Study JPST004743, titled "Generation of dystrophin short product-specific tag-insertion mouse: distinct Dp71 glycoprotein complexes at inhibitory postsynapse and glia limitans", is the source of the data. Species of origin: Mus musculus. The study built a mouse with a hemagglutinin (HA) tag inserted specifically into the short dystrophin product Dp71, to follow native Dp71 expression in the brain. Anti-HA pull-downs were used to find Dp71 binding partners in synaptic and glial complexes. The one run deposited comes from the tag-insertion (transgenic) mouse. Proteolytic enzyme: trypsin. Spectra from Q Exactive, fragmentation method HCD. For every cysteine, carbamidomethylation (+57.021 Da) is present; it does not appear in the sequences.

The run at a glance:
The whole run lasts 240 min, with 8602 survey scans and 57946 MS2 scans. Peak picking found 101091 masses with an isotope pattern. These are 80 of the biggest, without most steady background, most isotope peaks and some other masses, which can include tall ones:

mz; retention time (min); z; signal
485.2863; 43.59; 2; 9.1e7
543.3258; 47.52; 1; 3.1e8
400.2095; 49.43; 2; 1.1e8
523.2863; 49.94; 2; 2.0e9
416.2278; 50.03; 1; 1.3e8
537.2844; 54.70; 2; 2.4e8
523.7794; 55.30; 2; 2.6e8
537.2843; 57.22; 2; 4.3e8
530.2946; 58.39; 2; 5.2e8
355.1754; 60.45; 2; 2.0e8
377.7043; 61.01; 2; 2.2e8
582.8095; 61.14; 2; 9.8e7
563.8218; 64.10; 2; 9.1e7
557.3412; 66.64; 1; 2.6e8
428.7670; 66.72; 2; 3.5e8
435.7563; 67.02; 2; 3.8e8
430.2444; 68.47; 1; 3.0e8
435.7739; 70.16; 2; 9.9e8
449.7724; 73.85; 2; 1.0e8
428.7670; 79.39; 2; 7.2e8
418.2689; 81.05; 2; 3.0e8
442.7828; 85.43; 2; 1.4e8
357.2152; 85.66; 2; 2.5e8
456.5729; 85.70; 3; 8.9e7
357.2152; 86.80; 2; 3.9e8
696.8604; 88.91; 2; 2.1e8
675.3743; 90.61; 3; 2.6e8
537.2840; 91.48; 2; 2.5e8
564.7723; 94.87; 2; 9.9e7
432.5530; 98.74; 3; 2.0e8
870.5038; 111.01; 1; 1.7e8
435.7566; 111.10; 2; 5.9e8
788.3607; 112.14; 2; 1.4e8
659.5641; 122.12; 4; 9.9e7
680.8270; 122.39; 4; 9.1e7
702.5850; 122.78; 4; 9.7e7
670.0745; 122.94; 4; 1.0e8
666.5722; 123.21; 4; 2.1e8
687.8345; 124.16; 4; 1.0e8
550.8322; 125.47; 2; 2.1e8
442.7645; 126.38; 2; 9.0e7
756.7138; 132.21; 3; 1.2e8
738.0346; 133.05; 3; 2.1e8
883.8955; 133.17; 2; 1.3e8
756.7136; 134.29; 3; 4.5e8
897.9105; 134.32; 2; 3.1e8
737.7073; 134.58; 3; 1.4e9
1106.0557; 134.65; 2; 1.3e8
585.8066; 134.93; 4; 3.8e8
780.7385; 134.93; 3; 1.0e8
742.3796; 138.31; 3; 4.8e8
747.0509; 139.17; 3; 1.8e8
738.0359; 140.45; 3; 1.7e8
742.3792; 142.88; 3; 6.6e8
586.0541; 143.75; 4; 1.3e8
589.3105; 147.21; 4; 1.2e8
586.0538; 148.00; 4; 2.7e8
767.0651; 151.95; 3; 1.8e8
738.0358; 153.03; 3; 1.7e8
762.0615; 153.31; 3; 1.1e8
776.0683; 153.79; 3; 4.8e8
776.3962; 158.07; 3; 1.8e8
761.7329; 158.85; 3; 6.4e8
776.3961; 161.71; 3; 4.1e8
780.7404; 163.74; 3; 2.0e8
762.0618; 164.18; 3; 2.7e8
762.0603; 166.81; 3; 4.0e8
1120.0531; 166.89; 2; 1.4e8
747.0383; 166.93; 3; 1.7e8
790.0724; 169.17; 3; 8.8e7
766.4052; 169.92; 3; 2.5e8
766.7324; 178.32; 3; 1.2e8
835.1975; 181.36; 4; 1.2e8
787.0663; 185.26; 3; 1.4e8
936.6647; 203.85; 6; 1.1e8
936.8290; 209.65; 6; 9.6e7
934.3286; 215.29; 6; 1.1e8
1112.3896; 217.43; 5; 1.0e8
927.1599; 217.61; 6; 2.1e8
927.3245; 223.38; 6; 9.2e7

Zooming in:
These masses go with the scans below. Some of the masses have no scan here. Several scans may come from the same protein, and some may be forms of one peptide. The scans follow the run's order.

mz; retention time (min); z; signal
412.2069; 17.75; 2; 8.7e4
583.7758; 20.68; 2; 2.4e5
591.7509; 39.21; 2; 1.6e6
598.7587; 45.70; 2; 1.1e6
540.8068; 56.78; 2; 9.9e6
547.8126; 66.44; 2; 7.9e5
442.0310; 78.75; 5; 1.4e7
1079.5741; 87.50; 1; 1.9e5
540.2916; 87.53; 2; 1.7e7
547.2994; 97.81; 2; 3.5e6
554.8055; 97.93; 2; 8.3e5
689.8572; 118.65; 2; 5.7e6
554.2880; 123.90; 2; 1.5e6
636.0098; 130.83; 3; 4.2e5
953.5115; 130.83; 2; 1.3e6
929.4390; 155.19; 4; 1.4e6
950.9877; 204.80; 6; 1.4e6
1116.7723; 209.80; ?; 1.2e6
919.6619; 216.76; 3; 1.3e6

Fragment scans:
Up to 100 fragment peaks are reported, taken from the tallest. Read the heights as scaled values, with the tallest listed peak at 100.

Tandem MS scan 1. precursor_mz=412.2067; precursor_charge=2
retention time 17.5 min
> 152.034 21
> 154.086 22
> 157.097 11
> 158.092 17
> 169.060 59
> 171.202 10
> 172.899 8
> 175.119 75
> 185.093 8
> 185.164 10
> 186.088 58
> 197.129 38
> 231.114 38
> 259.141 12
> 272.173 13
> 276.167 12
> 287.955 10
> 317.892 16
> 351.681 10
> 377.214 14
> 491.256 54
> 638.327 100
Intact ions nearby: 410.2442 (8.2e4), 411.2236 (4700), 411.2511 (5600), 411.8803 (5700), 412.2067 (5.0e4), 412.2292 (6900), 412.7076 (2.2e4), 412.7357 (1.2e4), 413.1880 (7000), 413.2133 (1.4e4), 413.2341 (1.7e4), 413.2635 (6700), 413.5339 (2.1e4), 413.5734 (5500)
What each peak is:
ion	m/z
y1	175.119
y2	276.167
y3	377.214
y4	491.256
y5	638.327
b2	186.088
y2-NH3	259.141
b2-NH3	169.060
a2	158.092
ID: GQFNTTR (prob. 99%)

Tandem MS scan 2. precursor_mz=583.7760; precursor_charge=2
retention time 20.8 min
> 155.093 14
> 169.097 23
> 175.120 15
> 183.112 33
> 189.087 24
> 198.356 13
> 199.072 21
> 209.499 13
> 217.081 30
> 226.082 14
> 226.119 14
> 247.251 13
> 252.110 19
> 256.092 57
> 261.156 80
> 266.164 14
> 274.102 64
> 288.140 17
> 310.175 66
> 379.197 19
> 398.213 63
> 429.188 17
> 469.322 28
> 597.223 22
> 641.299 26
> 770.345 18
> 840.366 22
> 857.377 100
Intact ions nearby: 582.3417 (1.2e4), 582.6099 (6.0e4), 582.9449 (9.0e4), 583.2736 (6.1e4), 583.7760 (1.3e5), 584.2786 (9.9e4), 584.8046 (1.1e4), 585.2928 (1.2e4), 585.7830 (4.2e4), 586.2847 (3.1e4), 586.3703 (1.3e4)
What each peak is:
ion	m/z
y2	261.156
y3	398.213
y5	641.299
y6	770.345
y7	857.377
y7^2	429.188
b3	310.175
b4-H2O	379.197
a2	183.112
int. SE-CO	189.087
int. SE-H2O	199.072
int. SE	217.081
int. HN	252.110
ID: (pyro)-QVVSEQDHNK (prob. 99%)

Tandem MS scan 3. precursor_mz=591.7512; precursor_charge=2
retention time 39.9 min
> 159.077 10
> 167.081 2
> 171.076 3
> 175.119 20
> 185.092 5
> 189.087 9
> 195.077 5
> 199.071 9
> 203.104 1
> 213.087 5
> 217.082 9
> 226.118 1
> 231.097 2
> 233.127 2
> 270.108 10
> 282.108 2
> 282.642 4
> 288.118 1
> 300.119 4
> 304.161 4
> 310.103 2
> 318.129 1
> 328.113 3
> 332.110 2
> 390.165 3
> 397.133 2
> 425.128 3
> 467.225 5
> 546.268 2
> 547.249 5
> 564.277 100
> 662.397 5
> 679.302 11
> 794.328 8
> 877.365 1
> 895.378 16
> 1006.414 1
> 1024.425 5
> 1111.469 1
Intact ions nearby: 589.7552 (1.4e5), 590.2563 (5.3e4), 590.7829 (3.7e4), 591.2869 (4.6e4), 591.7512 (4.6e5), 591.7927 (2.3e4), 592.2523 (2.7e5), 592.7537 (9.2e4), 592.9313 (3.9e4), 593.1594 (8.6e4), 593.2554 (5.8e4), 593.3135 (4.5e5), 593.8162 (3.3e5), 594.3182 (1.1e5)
What each peak is:
ion	m/z
y1	175.119
y2	304.161
y3	467.225
y4	564.277
y5	679.302
y6	794.328
y7	895.378
y8	1024.425
y9	1111.469
b2	159.077
b3	288.118
y4-H2O	546.268
y4-NH3	547.249
y7-H2O	877.365
y8-H2O	1006.414
b3-H2O	270.108
int. DP-CO	185.092
int. SE-CO	189.087
int. SE-H2O	199.071
int. ET-CO	203.104
int. DP	213.087
int. SE	217.082
int. ET	231.097
int. SET-H2O	300.119
int. SET	318.129
int. DDP	328.113
int. TDD	332.110
int. PYE	390.165
ID: ASETDDPYER (prob. 99%)

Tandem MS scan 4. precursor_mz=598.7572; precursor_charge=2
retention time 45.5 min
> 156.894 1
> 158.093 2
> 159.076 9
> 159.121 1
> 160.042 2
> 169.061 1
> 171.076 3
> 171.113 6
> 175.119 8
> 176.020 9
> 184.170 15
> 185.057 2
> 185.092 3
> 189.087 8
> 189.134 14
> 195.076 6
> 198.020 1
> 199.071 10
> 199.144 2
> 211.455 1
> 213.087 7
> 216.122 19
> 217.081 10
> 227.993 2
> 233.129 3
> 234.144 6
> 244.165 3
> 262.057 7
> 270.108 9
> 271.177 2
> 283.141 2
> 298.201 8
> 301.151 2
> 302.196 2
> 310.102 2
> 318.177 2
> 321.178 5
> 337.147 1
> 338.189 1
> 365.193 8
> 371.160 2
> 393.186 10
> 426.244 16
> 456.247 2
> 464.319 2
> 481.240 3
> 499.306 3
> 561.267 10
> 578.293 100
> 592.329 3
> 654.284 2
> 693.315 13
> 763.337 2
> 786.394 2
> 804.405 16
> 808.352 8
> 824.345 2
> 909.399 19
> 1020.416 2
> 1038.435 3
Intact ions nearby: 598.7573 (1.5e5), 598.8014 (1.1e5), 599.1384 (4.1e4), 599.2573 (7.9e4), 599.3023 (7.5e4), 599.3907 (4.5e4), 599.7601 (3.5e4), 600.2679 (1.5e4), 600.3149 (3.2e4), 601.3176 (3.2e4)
Against scan 3, the neutral mass is about 14.01 Da heavier. Recurring here: scan 3's b2 and y1. Shifted by that mass: scan 3's y2 to 318.177, y3 to 481.240, y4 to 578.293, y5 to 693.315, y6 to 808.352.
What each peak is:
ion	m/z
y1	175.119
y2	318.177
y3	481.240
y4	578.293
y5	693.315
y6	808.352
y7	909.399
y8	1038.435
b2	159.076
y1-NH3	158.093
y2-NH3	301.151
y4-NH3	561.267
y8-H2O	1020.416
b3-H2O	270.108
b4-H2O	371.160
int. DP-CO	185.092
int. SE-CO	189.087
int. SE-H2O	199.071
int. DP	213.087
int. SE	217.081
ID: ASETDDPYE(me)R (prob. 75%); ASETDDPYER(me) (prob. 15%)
The peaks do not settle the modification site.

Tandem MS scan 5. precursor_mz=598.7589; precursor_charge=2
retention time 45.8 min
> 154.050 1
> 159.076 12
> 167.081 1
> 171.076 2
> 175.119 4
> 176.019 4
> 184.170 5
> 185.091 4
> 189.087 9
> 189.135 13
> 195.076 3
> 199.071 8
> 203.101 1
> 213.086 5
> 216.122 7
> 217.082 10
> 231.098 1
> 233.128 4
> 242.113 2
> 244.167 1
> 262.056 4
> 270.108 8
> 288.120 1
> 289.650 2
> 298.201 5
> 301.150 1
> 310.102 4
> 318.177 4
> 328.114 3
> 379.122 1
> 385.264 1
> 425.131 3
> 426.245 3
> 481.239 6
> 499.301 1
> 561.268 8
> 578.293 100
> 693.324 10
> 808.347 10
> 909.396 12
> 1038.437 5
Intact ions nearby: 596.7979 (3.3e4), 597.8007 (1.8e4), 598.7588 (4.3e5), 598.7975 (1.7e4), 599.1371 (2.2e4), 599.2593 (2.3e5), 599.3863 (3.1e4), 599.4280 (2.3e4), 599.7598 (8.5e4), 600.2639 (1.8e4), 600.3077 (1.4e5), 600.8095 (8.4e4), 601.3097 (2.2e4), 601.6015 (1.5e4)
Compared with scan 3, the neutral mass is about 14.02 Da heavier. The peaks in common include that scan's b2 and b3. Shifted by that mass: that scan's y1 to 189.135, y2 to 318.177, y3 to 481.239, y4 to 578.293, y5 to 693.324.
What each peak is:
ion	m/z
y1	189.135
y2	318.177
y3	481.239
y4	578.293
y5	693.324
y6	808.347
y7	909.396
y8	1038.437
b2	159.076
b3	288.120
y2-NH3	301.150
y4-NH3	561.268
b3-H2O	270.108
int. DP-CO	185.091
int. SE-CO	189.087
int. SE-H2O	199.071
int. ET-CO	203.101
int. DP	213.086
int. SE	217.082
int. ET	231.098
int. DDP	328.114
ID: ASETDDPYER(me) (prob. 50%); ASETDDPYE(me)R (prob. 40%)
The peaks do not settle the modification site.

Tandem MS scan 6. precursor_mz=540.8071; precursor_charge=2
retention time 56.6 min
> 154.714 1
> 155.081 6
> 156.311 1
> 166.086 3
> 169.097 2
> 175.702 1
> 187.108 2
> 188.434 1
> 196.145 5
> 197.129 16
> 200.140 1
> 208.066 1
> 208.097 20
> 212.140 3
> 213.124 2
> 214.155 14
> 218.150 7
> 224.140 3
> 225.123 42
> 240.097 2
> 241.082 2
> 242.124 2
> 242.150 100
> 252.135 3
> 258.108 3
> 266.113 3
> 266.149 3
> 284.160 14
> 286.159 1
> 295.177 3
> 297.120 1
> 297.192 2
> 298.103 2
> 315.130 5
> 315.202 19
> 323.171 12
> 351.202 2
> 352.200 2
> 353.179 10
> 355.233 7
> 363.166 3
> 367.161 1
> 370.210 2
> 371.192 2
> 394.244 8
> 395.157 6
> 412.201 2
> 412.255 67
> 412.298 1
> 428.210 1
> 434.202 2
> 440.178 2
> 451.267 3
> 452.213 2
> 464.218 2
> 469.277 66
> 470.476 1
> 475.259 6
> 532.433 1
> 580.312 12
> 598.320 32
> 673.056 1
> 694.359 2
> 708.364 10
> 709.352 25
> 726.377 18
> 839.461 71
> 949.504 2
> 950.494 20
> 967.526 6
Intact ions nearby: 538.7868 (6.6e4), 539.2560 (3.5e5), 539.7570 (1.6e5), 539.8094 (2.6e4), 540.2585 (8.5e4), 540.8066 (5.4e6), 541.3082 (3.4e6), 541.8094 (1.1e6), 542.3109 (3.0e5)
What each peak is:
ion	m/z
y2	218.150
y3	315.202
y4	412.255
y5	469.277
y6	598.320
y7	726.377
y8	839.461
y9	967.526
b2	242.150
b3	355.233
y2-H2O	200.140
y3-H2O	297.192
y4-H2O	394.244
y6-H2O	580.312
y7-H2O	708.364
y7-NH3	709.352
y9-H2O	949.504
y9-NH3	950.494
y9-H2O^2	475.259
b2-H2O	224.140
b2-NH3	225.123
a2	214.155
int. GP	155.081
int. PA	169.097
int. QE-H2O	240.097
int. GPP	252.135
int. QE	258.108
int. PPA	266.149
int. QEG-H2O	297.120
int. QEG	315.130
int. GPPA	323.171
int. LQE-H2O	353.179
int. QLQ	370.210
int. LQE	371.192
int. LQEG	428.210
ID: IQLQEGPPAK (prob. 99%)

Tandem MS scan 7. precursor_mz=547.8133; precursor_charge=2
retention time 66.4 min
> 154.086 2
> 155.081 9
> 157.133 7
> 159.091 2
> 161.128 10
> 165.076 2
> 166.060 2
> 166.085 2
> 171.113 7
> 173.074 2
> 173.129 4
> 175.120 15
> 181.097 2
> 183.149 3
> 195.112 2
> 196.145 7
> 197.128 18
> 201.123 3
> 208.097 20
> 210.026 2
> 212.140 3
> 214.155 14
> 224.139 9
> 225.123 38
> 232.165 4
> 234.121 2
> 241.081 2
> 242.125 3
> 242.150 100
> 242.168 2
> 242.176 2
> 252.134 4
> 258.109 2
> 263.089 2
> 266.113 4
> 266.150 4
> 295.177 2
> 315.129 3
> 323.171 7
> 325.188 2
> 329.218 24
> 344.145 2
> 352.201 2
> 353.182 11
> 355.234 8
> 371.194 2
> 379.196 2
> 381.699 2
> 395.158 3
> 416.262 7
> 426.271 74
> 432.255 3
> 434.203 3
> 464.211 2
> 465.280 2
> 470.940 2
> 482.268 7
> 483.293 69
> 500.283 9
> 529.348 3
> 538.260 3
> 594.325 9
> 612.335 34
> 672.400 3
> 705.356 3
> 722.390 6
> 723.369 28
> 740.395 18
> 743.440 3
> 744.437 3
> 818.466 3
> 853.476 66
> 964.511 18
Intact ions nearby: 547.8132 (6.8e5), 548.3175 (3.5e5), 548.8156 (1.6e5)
What each peak is: none
ID: unassigned

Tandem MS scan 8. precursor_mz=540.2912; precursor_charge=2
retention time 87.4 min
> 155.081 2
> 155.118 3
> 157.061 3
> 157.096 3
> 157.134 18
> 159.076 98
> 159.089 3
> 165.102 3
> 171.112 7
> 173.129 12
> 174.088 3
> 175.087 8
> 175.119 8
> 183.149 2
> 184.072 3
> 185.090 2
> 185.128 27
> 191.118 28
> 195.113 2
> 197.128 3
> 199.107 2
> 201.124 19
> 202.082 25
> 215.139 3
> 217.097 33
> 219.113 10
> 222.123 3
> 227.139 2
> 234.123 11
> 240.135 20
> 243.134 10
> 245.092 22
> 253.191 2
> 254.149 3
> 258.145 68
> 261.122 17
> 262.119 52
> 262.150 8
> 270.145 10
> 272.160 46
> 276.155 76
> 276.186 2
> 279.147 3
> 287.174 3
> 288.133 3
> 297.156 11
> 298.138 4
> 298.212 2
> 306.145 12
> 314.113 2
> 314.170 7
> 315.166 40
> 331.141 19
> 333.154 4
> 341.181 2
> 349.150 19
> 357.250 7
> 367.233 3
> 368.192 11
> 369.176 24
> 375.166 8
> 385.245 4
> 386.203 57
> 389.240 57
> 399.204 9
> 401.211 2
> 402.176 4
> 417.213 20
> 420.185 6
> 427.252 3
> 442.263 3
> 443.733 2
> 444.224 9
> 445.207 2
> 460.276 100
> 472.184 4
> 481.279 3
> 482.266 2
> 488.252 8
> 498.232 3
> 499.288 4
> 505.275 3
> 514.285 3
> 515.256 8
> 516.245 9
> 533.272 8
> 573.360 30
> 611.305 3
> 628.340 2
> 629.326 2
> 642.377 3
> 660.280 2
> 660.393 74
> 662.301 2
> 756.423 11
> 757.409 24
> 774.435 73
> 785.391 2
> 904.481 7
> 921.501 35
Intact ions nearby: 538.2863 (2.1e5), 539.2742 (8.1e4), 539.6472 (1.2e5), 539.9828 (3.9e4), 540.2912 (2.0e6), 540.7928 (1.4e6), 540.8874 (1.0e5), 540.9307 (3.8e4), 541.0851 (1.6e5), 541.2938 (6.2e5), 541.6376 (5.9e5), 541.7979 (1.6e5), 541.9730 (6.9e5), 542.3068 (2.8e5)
What each peak is:
ion	m/z
y2	276.155
y3	389.240
y4	460.276
y5	573.360
y6	660.393
y7	774.435
y8	921.501
b2	159.076
b3	306.145
b4	420.185
y2-H2O	258.145
y4-H2O	442.263
y6-H2O	642.377
y7-H2O	756.423
y7-NH3	757.409
y8-NH3	904.481
b3-H2O	288.133
b4-H2O	402.176
int. IA-CO	157.134
int. SI-CO	173.129
int. NS-CO	174.088
int. NS-H2O	184.072
int. IA	185.128
int. AF-CO	191.118
int. SI	201.124
int. NS	202.082
int. IE-CO	215.139
int. AF	219.113
int. FN-CO	234.123
int. IE	243.134
int. SIA-H2O	254.149
int. FN	262.119
int. SIA	272.160
int. NSI-H2O	297.156
int. IAI	298.212
int. AIE	314.170
int. NSI	315.166
int. FNS-H2O	331.141
int. AFN	333.154
int. FNS	349.150
int. SIAI	385.245
int. NSIA	386.203
int. IAIE	427.252
ID: SAFNSIAIEK (prob. 99%)

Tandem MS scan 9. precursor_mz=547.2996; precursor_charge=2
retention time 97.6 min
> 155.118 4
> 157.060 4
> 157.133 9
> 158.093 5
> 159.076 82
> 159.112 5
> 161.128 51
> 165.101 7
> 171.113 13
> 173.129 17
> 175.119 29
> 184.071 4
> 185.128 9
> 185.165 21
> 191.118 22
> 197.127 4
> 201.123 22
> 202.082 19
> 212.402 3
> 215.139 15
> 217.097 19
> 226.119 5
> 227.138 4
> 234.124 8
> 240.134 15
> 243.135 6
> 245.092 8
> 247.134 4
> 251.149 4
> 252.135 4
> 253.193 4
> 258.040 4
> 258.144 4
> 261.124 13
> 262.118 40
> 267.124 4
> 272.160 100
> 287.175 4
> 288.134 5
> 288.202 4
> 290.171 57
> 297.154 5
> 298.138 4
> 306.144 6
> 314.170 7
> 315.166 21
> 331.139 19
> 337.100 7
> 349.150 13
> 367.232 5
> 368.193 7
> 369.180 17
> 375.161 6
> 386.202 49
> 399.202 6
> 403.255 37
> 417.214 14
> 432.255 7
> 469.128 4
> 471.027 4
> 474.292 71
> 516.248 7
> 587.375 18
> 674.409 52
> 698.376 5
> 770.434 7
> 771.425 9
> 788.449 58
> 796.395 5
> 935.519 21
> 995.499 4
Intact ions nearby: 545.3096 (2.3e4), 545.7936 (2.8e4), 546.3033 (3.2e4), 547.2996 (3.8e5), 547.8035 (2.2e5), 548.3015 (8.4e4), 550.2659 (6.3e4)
Compared with scan 8, this peptide measures about 14.02 Da heavier. Recurring here: that scan's b2 and b3. Moved by the same mass: that scan's y2 to 290.171, y3 to 403.255, y4 to 474.292, y5 to 587.375, y6 to 674.409.
What each peak is:
ion	m/z
y2	290.171
y3	403.255
y4	474.292
y5	587.375
y6	674.409
y7	788.449
y8	935.519
b2	159.076
b3	306.144
y2-H2O	272.160
y7-H2O	770.434
y7-NH3	771.425
b3-H2O	288.134
int. IA-CO	157.133
int. SI-CO	173.129
int. NS-H2O	184.071
int. IA	185.128
int. SI	201.123
int. NS	202.082
int. FN-CO	234.124
int. FN	262.118
int. NSI-H2O	297.154
int. NSI	315.166
int. FNS-H2O	331.139
int. FNS	349.150
int. NSIA	386.202
ID: SAFNSIAIE(me)K (prob. 65%); SAFNSIAIEK(me) (prob. 25%)
The peaks do not settle the modification site.

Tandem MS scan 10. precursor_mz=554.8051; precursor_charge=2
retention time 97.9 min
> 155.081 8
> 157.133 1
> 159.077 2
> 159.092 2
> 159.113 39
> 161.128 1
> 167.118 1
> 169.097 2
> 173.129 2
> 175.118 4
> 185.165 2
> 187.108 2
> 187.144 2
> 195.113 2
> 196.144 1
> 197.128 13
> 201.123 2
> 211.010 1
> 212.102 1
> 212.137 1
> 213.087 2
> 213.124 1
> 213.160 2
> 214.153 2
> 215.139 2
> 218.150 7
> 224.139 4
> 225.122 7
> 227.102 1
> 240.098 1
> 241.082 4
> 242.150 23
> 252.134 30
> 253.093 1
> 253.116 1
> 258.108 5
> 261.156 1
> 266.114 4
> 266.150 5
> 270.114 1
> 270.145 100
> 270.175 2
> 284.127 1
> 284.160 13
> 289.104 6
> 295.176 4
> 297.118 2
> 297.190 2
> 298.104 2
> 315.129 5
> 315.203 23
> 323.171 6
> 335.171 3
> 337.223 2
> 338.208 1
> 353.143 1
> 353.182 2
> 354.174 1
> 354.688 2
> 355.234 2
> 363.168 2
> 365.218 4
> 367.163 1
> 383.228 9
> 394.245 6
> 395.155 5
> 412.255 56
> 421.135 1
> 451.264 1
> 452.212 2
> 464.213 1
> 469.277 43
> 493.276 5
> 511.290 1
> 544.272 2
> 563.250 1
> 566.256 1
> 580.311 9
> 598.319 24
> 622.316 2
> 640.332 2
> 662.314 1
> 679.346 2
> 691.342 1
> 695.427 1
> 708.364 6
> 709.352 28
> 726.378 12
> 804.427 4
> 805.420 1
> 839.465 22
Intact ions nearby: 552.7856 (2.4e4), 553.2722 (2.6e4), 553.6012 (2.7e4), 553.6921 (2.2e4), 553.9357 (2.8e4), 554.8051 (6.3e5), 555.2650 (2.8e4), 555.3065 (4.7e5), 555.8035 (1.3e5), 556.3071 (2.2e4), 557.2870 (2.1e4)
Relative to scan 6, this peptide measures about 28.00 Da heavier. Shared peaks include scan 6's y2, y3, y4, y5, y6, y7 and y8. Moved by the same mass: that scan's b2 to 270.145, b3 to 383.228.
What each peak is:
ion	m/z
y2	218.150
y3	315.203
y4	412.255
y5	469.277
y6	598.319
y7	726.378
y8	839.465
b2	270.145
b3	383.228
b4	511.290
b5	640.332
y2-NH3	201.123
y3-H2O	297.190
y4-H2O	394.245
y6-H2O	580.311
y7-H2O	708.364
y7-NH3	709.352
y7-H2O^2	354.688
b2-H2O	252.134
b2-NH3	253.116
b3-H2O	365.218
b4-H2O	493.276
b5-H2O	622.316
b6-H2O	679.346
a2	242.150
a3	355.234
int. GP	155.081
int. PP-CO	167.118
int. PA	169.097
int. PP	195.113
int. QE-H2O	240.098
int. QE	258.108
int. PPA	266.150
int. QEG-H2O	297.118
int. QEG	315.129
int. GPPA	323.171
ID: (fo)-IQLQEGPPAK (prob. 90%)

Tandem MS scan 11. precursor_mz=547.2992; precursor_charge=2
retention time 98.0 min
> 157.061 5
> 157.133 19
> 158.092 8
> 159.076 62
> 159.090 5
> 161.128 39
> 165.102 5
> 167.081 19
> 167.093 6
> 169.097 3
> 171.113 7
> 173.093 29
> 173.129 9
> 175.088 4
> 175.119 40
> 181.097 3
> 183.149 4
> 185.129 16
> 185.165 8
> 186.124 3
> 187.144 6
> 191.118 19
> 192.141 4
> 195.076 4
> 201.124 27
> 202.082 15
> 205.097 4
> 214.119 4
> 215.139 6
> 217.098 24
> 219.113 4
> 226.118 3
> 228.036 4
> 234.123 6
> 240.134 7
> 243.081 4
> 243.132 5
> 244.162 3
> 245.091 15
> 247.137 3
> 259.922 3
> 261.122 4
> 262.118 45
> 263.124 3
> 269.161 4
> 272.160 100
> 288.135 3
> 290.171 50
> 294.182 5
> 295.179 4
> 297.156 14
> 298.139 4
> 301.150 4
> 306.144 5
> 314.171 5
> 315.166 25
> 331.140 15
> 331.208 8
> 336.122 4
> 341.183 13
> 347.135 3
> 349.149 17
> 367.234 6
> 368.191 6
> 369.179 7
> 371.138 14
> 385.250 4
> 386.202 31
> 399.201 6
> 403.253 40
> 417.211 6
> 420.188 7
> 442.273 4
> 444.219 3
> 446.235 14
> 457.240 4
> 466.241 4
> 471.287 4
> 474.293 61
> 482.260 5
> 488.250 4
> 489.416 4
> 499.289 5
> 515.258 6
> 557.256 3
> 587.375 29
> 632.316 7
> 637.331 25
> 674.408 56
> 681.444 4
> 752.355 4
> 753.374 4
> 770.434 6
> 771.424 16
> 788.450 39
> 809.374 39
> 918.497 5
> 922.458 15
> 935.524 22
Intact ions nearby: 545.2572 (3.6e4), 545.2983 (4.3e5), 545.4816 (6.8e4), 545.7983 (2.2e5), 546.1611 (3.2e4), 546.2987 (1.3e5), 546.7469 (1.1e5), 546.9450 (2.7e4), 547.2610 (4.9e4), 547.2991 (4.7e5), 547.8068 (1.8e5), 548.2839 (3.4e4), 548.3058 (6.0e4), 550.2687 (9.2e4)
Compared with scan 8, this peptide measures about 14.02 Da heavier. The peaks in common include that scan's b2, b3 and b4. Shifted by that mass: scan 8's y2 to 290.171, y3 to 403.253, y4 to 474.293, y5 to 587.375, y6 to 674.408.
What each peak is:
ion	m/z
y2	290.171
y3	403.253
y4	474.293
y5	587.375
y6	674.408
y7	788.450
y8	935.524
b2	159.076
b3	306.144
b4	420.188
y2-H2O	272.160
y7-H2O	770.434
y7-NH3	771.424
y8-NH3	918.497
b3-H2O	288.135
int. NSI-H2O	297.156
int. NSI	315.166
int. FNS-H2O	331.140
int. FNS	349.149
int. NSIA	386.202
ID: SAFNSIAIE(me)K (prob. 60%); SAFNSIAIEK(me) (prob. 30%)
The peaks do not settle the modification site.

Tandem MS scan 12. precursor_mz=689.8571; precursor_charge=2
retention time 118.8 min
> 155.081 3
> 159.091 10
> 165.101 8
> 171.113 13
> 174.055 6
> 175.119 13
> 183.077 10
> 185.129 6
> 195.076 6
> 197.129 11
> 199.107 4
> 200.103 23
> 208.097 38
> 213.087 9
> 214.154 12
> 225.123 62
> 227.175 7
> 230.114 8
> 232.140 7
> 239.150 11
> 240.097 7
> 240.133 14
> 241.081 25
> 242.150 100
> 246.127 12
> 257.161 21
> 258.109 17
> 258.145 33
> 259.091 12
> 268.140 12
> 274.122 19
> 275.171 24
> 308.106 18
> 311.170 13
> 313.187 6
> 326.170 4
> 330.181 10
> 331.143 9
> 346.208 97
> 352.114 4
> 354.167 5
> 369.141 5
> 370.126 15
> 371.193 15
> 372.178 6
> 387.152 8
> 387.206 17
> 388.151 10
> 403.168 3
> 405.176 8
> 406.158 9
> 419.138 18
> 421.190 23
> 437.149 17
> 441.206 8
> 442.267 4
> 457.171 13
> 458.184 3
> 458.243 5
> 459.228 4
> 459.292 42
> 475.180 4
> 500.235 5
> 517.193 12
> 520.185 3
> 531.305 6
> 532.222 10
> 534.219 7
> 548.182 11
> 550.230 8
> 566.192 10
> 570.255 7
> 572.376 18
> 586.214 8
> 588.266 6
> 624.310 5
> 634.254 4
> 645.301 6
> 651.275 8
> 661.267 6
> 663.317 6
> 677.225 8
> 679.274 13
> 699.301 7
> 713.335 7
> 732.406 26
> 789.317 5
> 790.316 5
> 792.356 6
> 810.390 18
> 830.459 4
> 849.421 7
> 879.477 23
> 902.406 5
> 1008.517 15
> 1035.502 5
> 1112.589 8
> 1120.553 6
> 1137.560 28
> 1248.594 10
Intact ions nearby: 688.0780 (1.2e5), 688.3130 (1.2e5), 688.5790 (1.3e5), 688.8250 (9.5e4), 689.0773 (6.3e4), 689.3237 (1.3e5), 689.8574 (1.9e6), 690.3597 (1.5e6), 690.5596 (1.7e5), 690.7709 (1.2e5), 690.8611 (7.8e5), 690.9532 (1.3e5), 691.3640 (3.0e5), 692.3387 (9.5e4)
What each peak is:
ion	m/z
y2	275.171
y3	346.208
y4	459.292
y5	572.376
y6	732.406
y7	879.477
y8	1008.517
y9	1137.560
b2	242.150
b3	371.193
b4	500.235
y2-H2O	257.161
y2-NH3	258.145
y4-NH3	442.267
y10-NH3	1248.594
y10-H2O^2	624.310
b2-NH3	225.123
b3-NH3	354.167
b6-H2O	789.317
b7-H2O	902.406
a2	214.154
int. IA	185.129
int. AQ	200.103
int. LI	227.175
int. QE-CO	230.114
int. QE-H2O	240.097
int. EE-H2O	241.081
int. CL-CO	246.127
int. QE	258.109
int. EE	259.091
int. CL	274.122
int. FC	308.106
int. IAQ	313.187
int. QEE-H2O	369.141
int. QEE	387.152
int. CLI	387.206
int. EEF-H2O	388.151
int. EEF	406.158
int. EFC-H2O	419.138
int. FCL	421.190
int. EFC	437.149
int. CLIA	458.243
int. QEEF	534.219
int. EFCL	550.230
int. EEFC	566.192
ID: LQEEFCLIAQK (prob. 99%)

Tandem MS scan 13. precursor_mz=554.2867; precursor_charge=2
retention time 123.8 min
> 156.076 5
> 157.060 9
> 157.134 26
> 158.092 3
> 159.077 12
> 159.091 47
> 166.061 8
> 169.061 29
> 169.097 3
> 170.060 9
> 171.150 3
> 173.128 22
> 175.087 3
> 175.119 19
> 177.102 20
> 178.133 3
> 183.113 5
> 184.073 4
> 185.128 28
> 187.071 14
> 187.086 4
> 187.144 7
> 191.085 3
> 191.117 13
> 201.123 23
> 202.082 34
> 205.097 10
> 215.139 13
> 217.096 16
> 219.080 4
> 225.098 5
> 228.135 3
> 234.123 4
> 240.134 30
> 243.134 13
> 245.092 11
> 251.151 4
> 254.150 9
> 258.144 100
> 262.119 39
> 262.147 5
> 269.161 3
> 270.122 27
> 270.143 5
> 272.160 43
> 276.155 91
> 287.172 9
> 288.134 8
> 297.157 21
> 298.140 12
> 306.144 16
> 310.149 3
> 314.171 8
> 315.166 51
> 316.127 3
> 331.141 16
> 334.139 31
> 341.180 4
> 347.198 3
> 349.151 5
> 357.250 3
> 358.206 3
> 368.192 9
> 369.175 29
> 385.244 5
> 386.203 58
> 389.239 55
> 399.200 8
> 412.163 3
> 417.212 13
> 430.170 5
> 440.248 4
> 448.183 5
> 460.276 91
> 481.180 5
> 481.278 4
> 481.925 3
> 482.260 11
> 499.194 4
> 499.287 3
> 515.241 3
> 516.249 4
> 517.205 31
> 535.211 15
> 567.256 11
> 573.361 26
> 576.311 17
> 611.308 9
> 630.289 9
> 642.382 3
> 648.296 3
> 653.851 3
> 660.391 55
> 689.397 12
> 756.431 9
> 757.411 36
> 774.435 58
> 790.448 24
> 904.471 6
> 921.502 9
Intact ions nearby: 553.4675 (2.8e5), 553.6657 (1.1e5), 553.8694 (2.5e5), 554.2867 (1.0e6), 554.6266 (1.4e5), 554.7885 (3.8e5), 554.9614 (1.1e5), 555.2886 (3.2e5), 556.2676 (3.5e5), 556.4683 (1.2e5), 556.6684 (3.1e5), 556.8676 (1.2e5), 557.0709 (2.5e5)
Relative to scan 8, this peptide measures about 27.99 Da heavier. Recurring here: scan 8's y2, y3, y4, y5, y6, y7 and y8. Moved by the same mass: scan 8's b2 to 187.071, b3 to 334.139, b4 to 448.183.
What each peak is:
ion	m/z
y2	276.155
y3	389.239
y4	460.276
y5	573.361
y6	660.391
y7	774.435
y8	921.502
b2	187.071
b3	334.139
b4	448.183
b5	535.211
b6	648.296
y2-H2O	258.144
y6-H2O	642.382
y7-H2O	756.431
y7-NH3	757.411
y8-NH3	904.471
b2-H2O	169.061
b3-H2O	316.127
b4-H2O	430.170
b5-H2O	517.205
b6-H2O	630.289
a2	159.077
a3	306.144
int. IA-CO	157.134
int. SI-CO	173.128
int. SI-H2O	183.113
int. NS-H2O	184.073
int. IA	185.128
int. SI	201.123
int. NS	202.082
int. IE-CO	215.139
int. FN-CO	234.123
int. IE	243.134
int. SIA-H2O	254.150
int. FN	262.119
int. SIA	272.160
int. NSI-H2O	297.157
int. AIE	314.171
int. NSI	315.166
int. FNS-H2O	331.141
int. FNS	349.151
int. SIAI	385.244
int. NSIA	386.203
ID: (fo)-SAFNSIAIEK (prob. 75%); S(fo)AFNSIAIEK (prob. 15%)
The peaks do not settle the modification site.

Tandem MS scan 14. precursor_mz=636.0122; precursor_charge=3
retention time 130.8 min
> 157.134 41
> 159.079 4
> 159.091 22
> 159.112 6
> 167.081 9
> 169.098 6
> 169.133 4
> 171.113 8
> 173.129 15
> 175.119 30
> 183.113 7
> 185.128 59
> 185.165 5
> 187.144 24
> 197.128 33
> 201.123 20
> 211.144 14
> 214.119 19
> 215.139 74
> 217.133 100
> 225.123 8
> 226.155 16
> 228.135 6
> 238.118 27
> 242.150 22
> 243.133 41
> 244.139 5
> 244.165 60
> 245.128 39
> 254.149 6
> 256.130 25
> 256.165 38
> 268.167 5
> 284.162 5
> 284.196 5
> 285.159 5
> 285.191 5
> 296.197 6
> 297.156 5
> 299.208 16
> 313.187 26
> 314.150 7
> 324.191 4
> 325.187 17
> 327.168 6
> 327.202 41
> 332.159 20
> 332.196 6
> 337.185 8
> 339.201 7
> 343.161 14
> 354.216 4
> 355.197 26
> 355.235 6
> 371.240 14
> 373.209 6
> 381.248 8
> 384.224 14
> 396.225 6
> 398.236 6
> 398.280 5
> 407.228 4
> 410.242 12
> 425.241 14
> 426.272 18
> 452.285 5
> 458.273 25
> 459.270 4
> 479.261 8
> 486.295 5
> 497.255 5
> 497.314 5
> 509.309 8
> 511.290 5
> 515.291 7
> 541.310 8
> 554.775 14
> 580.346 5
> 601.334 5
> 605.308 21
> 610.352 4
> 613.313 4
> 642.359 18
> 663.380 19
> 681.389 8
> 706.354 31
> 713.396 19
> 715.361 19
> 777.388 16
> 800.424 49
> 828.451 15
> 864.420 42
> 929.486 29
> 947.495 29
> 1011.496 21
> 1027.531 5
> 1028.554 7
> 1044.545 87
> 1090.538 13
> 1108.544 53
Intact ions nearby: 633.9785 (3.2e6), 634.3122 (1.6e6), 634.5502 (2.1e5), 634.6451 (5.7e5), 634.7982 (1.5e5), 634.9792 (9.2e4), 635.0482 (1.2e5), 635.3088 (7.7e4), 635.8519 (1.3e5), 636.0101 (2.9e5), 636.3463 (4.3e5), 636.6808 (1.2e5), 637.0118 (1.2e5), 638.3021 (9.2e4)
What each peak is:
ion	m/z
y1	175.119
y3	371.240
y4	458.273
y5	605.308
y6	706.354
y7	777.388
y8	864.420
y9	1011.496
y10	1108.544
y10^2	554.775
b2	185.128
b3	256.165
b4	327.202
b5	426.272
y3-NH3	354.216
y5-CH4SO	541.310
y6-CH4SO	642.359
y7-CH4SO	713.396
y8-CH4SO	800.424
y9-CH4SO	947.495
y10-CH4SO	1044.545
y10-H2O	1090.538
b7-H2O	580.346
b8-H2O	681.389
a2	157.134
a4	299.208
int. AAA	214.119
int. AAV	242.150
int. SPV	284.162
int. AAAV	313.187
int. PFS-H2O	314.150
int. PFS	332.159
int. VATT	373.209
ID: LAAAVATTVPFSATM(ox)SPVR (prob. 99%)

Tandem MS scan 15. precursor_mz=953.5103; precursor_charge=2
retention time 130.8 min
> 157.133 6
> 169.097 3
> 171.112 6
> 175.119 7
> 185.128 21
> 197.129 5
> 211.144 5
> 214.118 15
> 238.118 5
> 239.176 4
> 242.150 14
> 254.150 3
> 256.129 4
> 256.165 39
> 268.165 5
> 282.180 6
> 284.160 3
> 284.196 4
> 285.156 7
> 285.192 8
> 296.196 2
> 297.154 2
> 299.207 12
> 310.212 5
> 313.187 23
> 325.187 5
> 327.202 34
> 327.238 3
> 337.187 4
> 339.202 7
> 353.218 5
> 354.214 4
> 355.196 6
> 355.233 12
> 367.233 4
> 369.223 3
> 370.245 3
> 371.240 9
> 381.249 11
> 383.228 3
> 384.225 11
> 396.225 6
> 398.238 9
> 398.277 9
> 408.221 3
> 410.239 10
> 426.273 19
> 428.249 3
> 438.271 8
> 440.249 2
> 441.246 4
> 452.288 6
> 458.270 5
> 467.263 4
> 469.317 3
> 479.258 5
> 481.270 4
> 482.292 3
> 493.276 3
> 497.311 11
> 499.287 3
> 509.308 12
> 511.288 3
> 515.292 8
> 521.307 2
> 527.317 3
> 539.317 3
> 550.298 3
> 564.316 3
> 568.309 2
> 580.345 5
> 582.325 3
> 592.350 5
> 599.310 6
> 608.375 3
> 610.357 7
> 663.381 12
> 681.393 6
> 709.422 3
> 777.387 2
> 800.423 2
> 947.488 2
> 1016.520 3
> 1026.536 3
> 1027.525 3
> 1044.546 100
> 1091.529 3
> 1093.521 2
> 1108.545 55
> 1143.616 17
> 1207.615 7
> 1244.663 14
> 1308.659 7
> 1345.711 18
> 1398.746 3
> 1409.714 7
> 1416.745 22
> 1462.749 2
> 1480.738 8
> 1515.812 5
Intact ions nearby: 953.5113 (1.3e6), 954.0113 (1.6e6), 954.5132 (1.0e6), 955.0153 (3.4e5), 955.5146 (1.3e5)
The same neutral mass as scan 14, at another charge and at about the same time. The peaks in common include that scan's b3, b4, b5, y1, y3, y4, y7 and y10.
What each peak is:
ion	m/z
y1	175.119
y3	371.240
y4	458.270
y7	777.387
y10	1108.545
y11	1207.615
y12	1308.659
y13	1409.714
y14	1480.738
b2	185.128
b3	256.165
b4	327.202
b5	426.273
b6	497.311
y3-NH3	354.214
y4-NH3	441.246
y8-CH4SO	800.423
y9-CH4SO	947.488
y10-CH4SO	1044.546
y11-CH4SO	1143.616
y12-CH4SO	1244.663
y13-CH4SO	1345.711
y14-CH4SO	1416.745
y15-CH4SO	1515.812
b7-H2O	580.345
b8-H2O	681.393
a2	157.133
a4	299.207
a5	398.277
a6	469.317
int. AAA	214.118
int. AAV	242.150
int. SPV	284.160
int. AAAV	313.187
ID: LAAAVATTVPFSATM(ox)SPVR (prob. 99%)

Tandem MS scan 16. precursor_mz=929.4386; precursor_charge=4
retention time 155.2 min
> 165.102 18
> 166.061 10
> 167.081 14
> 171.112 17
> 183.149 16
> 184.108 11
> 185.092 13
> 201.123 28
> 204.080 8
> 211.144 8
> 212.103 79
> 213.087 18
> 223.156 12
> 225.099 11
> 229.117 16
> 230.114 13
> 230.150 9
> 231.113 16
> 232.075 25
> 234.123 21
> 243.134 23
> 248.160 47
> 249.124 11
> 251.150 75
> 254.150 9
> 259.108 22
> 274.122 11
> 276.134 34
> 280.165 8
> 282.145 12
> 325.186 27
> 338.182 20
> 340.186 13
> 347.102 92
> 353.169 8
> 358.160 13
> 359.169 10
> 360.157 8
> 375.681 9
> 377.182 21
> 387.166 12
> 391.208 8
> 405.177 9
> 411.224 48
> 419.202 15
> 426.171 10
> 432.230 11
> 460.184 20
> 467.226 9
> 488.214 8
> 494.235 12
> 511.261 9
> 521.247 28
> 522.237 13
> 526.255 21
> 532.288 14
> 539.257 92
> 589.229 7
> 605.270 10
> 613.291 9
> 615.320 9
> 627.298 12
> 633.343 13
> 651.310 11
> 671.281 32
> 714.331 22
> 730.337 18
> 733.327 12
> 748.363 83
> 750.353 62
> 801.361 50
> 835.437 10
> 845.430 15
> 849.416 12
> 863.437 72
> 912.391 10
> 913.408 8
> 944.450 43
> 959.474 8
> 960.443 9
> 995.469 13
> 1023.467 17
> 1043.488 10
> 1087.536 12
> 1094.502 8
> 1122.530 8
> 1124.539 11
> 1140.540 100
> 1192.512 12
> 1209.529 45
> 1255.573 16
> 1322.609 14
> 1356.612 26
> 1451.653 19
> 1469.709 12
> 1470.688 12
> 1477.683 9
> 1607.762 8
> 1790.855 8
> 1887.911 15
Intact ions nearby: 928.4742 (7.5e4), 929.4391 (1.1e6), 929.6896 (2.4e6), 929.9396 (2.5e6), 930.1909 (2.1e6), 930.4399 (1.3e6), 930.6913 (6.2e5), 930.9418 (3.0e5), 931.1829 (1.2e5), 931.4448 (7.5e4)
What each peak is:
ion	m/z
y2	248.160
y3	411.224
y4	526.255
y5	627.298
y6	714.331
y7	801.361
y9	1043.488
y10	1140.540
y11	1255.573
y12	1356.612
y13	1469.709
y16	1790.855
y17	1887.911
y17^2	944.450
b2	251.150
b3	338.182
b5	539.257
b7	750.353
b7^2	375.681
b8	863.437
b9	1023.467
b10	1094.502
b11	1209.529
b11^2	605.270
b12	1322.609
b13	1451.653
y2-H2O	230.150
y8-H2O	912.391
y10-H2O	1122.530
b5-H2O	521.247
b5-NH3	522.237
b7-NH3	733.327
b8-H2O	845.430
b11-NH3	1192.512
a2	223.156
a5	511.261
a8	835.437
a9	995.469
int. PS-H2O	167.081
int. PL-CO	183.149
int. NP-CO	184.108
int. PS	185.092
int. DI-CO	201.123
int. CA-CO	204.080
int. PL	211.144
int. NP	212.103
int. DP	213.087
int. HS	225.099
int. DI	229.117
int. QT	230.114
int. CA	232.075
int. IE	243.134
int. LC	274.122
int. FQ	276.134
int. PPS	282.145
int. PNL	325.186
int. PLE	340.186
int. CAD	347.102
int. DIE	358.160
int. FQT-H2O	359.169
int. FQT	377.182
int. EFQ-H2O	387.166
int. EFQ	405.177
int. PPSH	419.202
int. HSSN	426.171
int. LCAD	460.184
int. HLTD	467.226
int. PPSHL	532.288
int. PSHLTD	651.310
int. PNLCAD	671.281
ID: LHSSNPNLCADIEFQTPPSHLTDPLESSTDYTK (prob. 99%)

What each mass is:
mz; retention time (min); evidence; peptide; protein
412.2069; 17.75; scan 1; GQFNTTR; Osbpl6
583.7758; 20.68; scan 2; (pyro)-QVVSEQDHNK; Osbpl6
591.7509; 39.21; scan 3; ASETDDPYER; Osbpl6
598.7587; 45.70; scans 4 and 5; ASETDDPYE(me)R (site uncertain); Osbpl6
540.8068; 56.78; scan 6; IQLQEGPPAK; Osbpl6
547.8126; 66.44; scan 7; not assigned; -
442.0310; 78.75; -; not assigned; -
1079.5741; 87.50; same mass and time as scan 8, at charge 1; SAFNSIAIEK; Osbpl6
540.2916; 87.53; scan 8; SAFNSIAIEK; Osbpl6
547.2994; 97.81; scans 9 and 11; SAFNSIAIE(me)K (site uncertain); Osbpl6
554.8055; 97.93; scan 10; (fo)-IQLQEGPPAK; Osbpl6
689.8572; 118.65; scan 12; LQEEFCLIAQK; Osbpl6
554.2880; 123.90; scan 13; (fo)-SAFNSIAIEK (site uncertain); Osbpl6
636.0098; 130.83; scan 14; LAAAVATTVPFSATM(ox)SPVR; Osbpl6
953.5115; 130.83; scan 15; LAAAVATTVPFSATM(ox)SPVR; Osbpl6
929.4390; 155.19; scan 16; LHSSNPNLCADIEFQTPPSHLTDPLESSTDYTK; Osbpl6
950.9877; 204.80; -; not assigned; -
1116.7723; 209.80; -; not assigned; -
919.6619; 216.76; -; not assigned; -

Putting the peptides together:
- Scans 1, 2, 3, 4, 5, 6, 8, 9, 10, 11, 12, 13, 14, 15 and 16: 8 peptides of Oxysterol-binding protein-related protein 6 (Osbpl6, Q8BXR9). These scans cover residues 326-342, 347-409, 416-425, 430-439 and 640-649 of its 959 residues.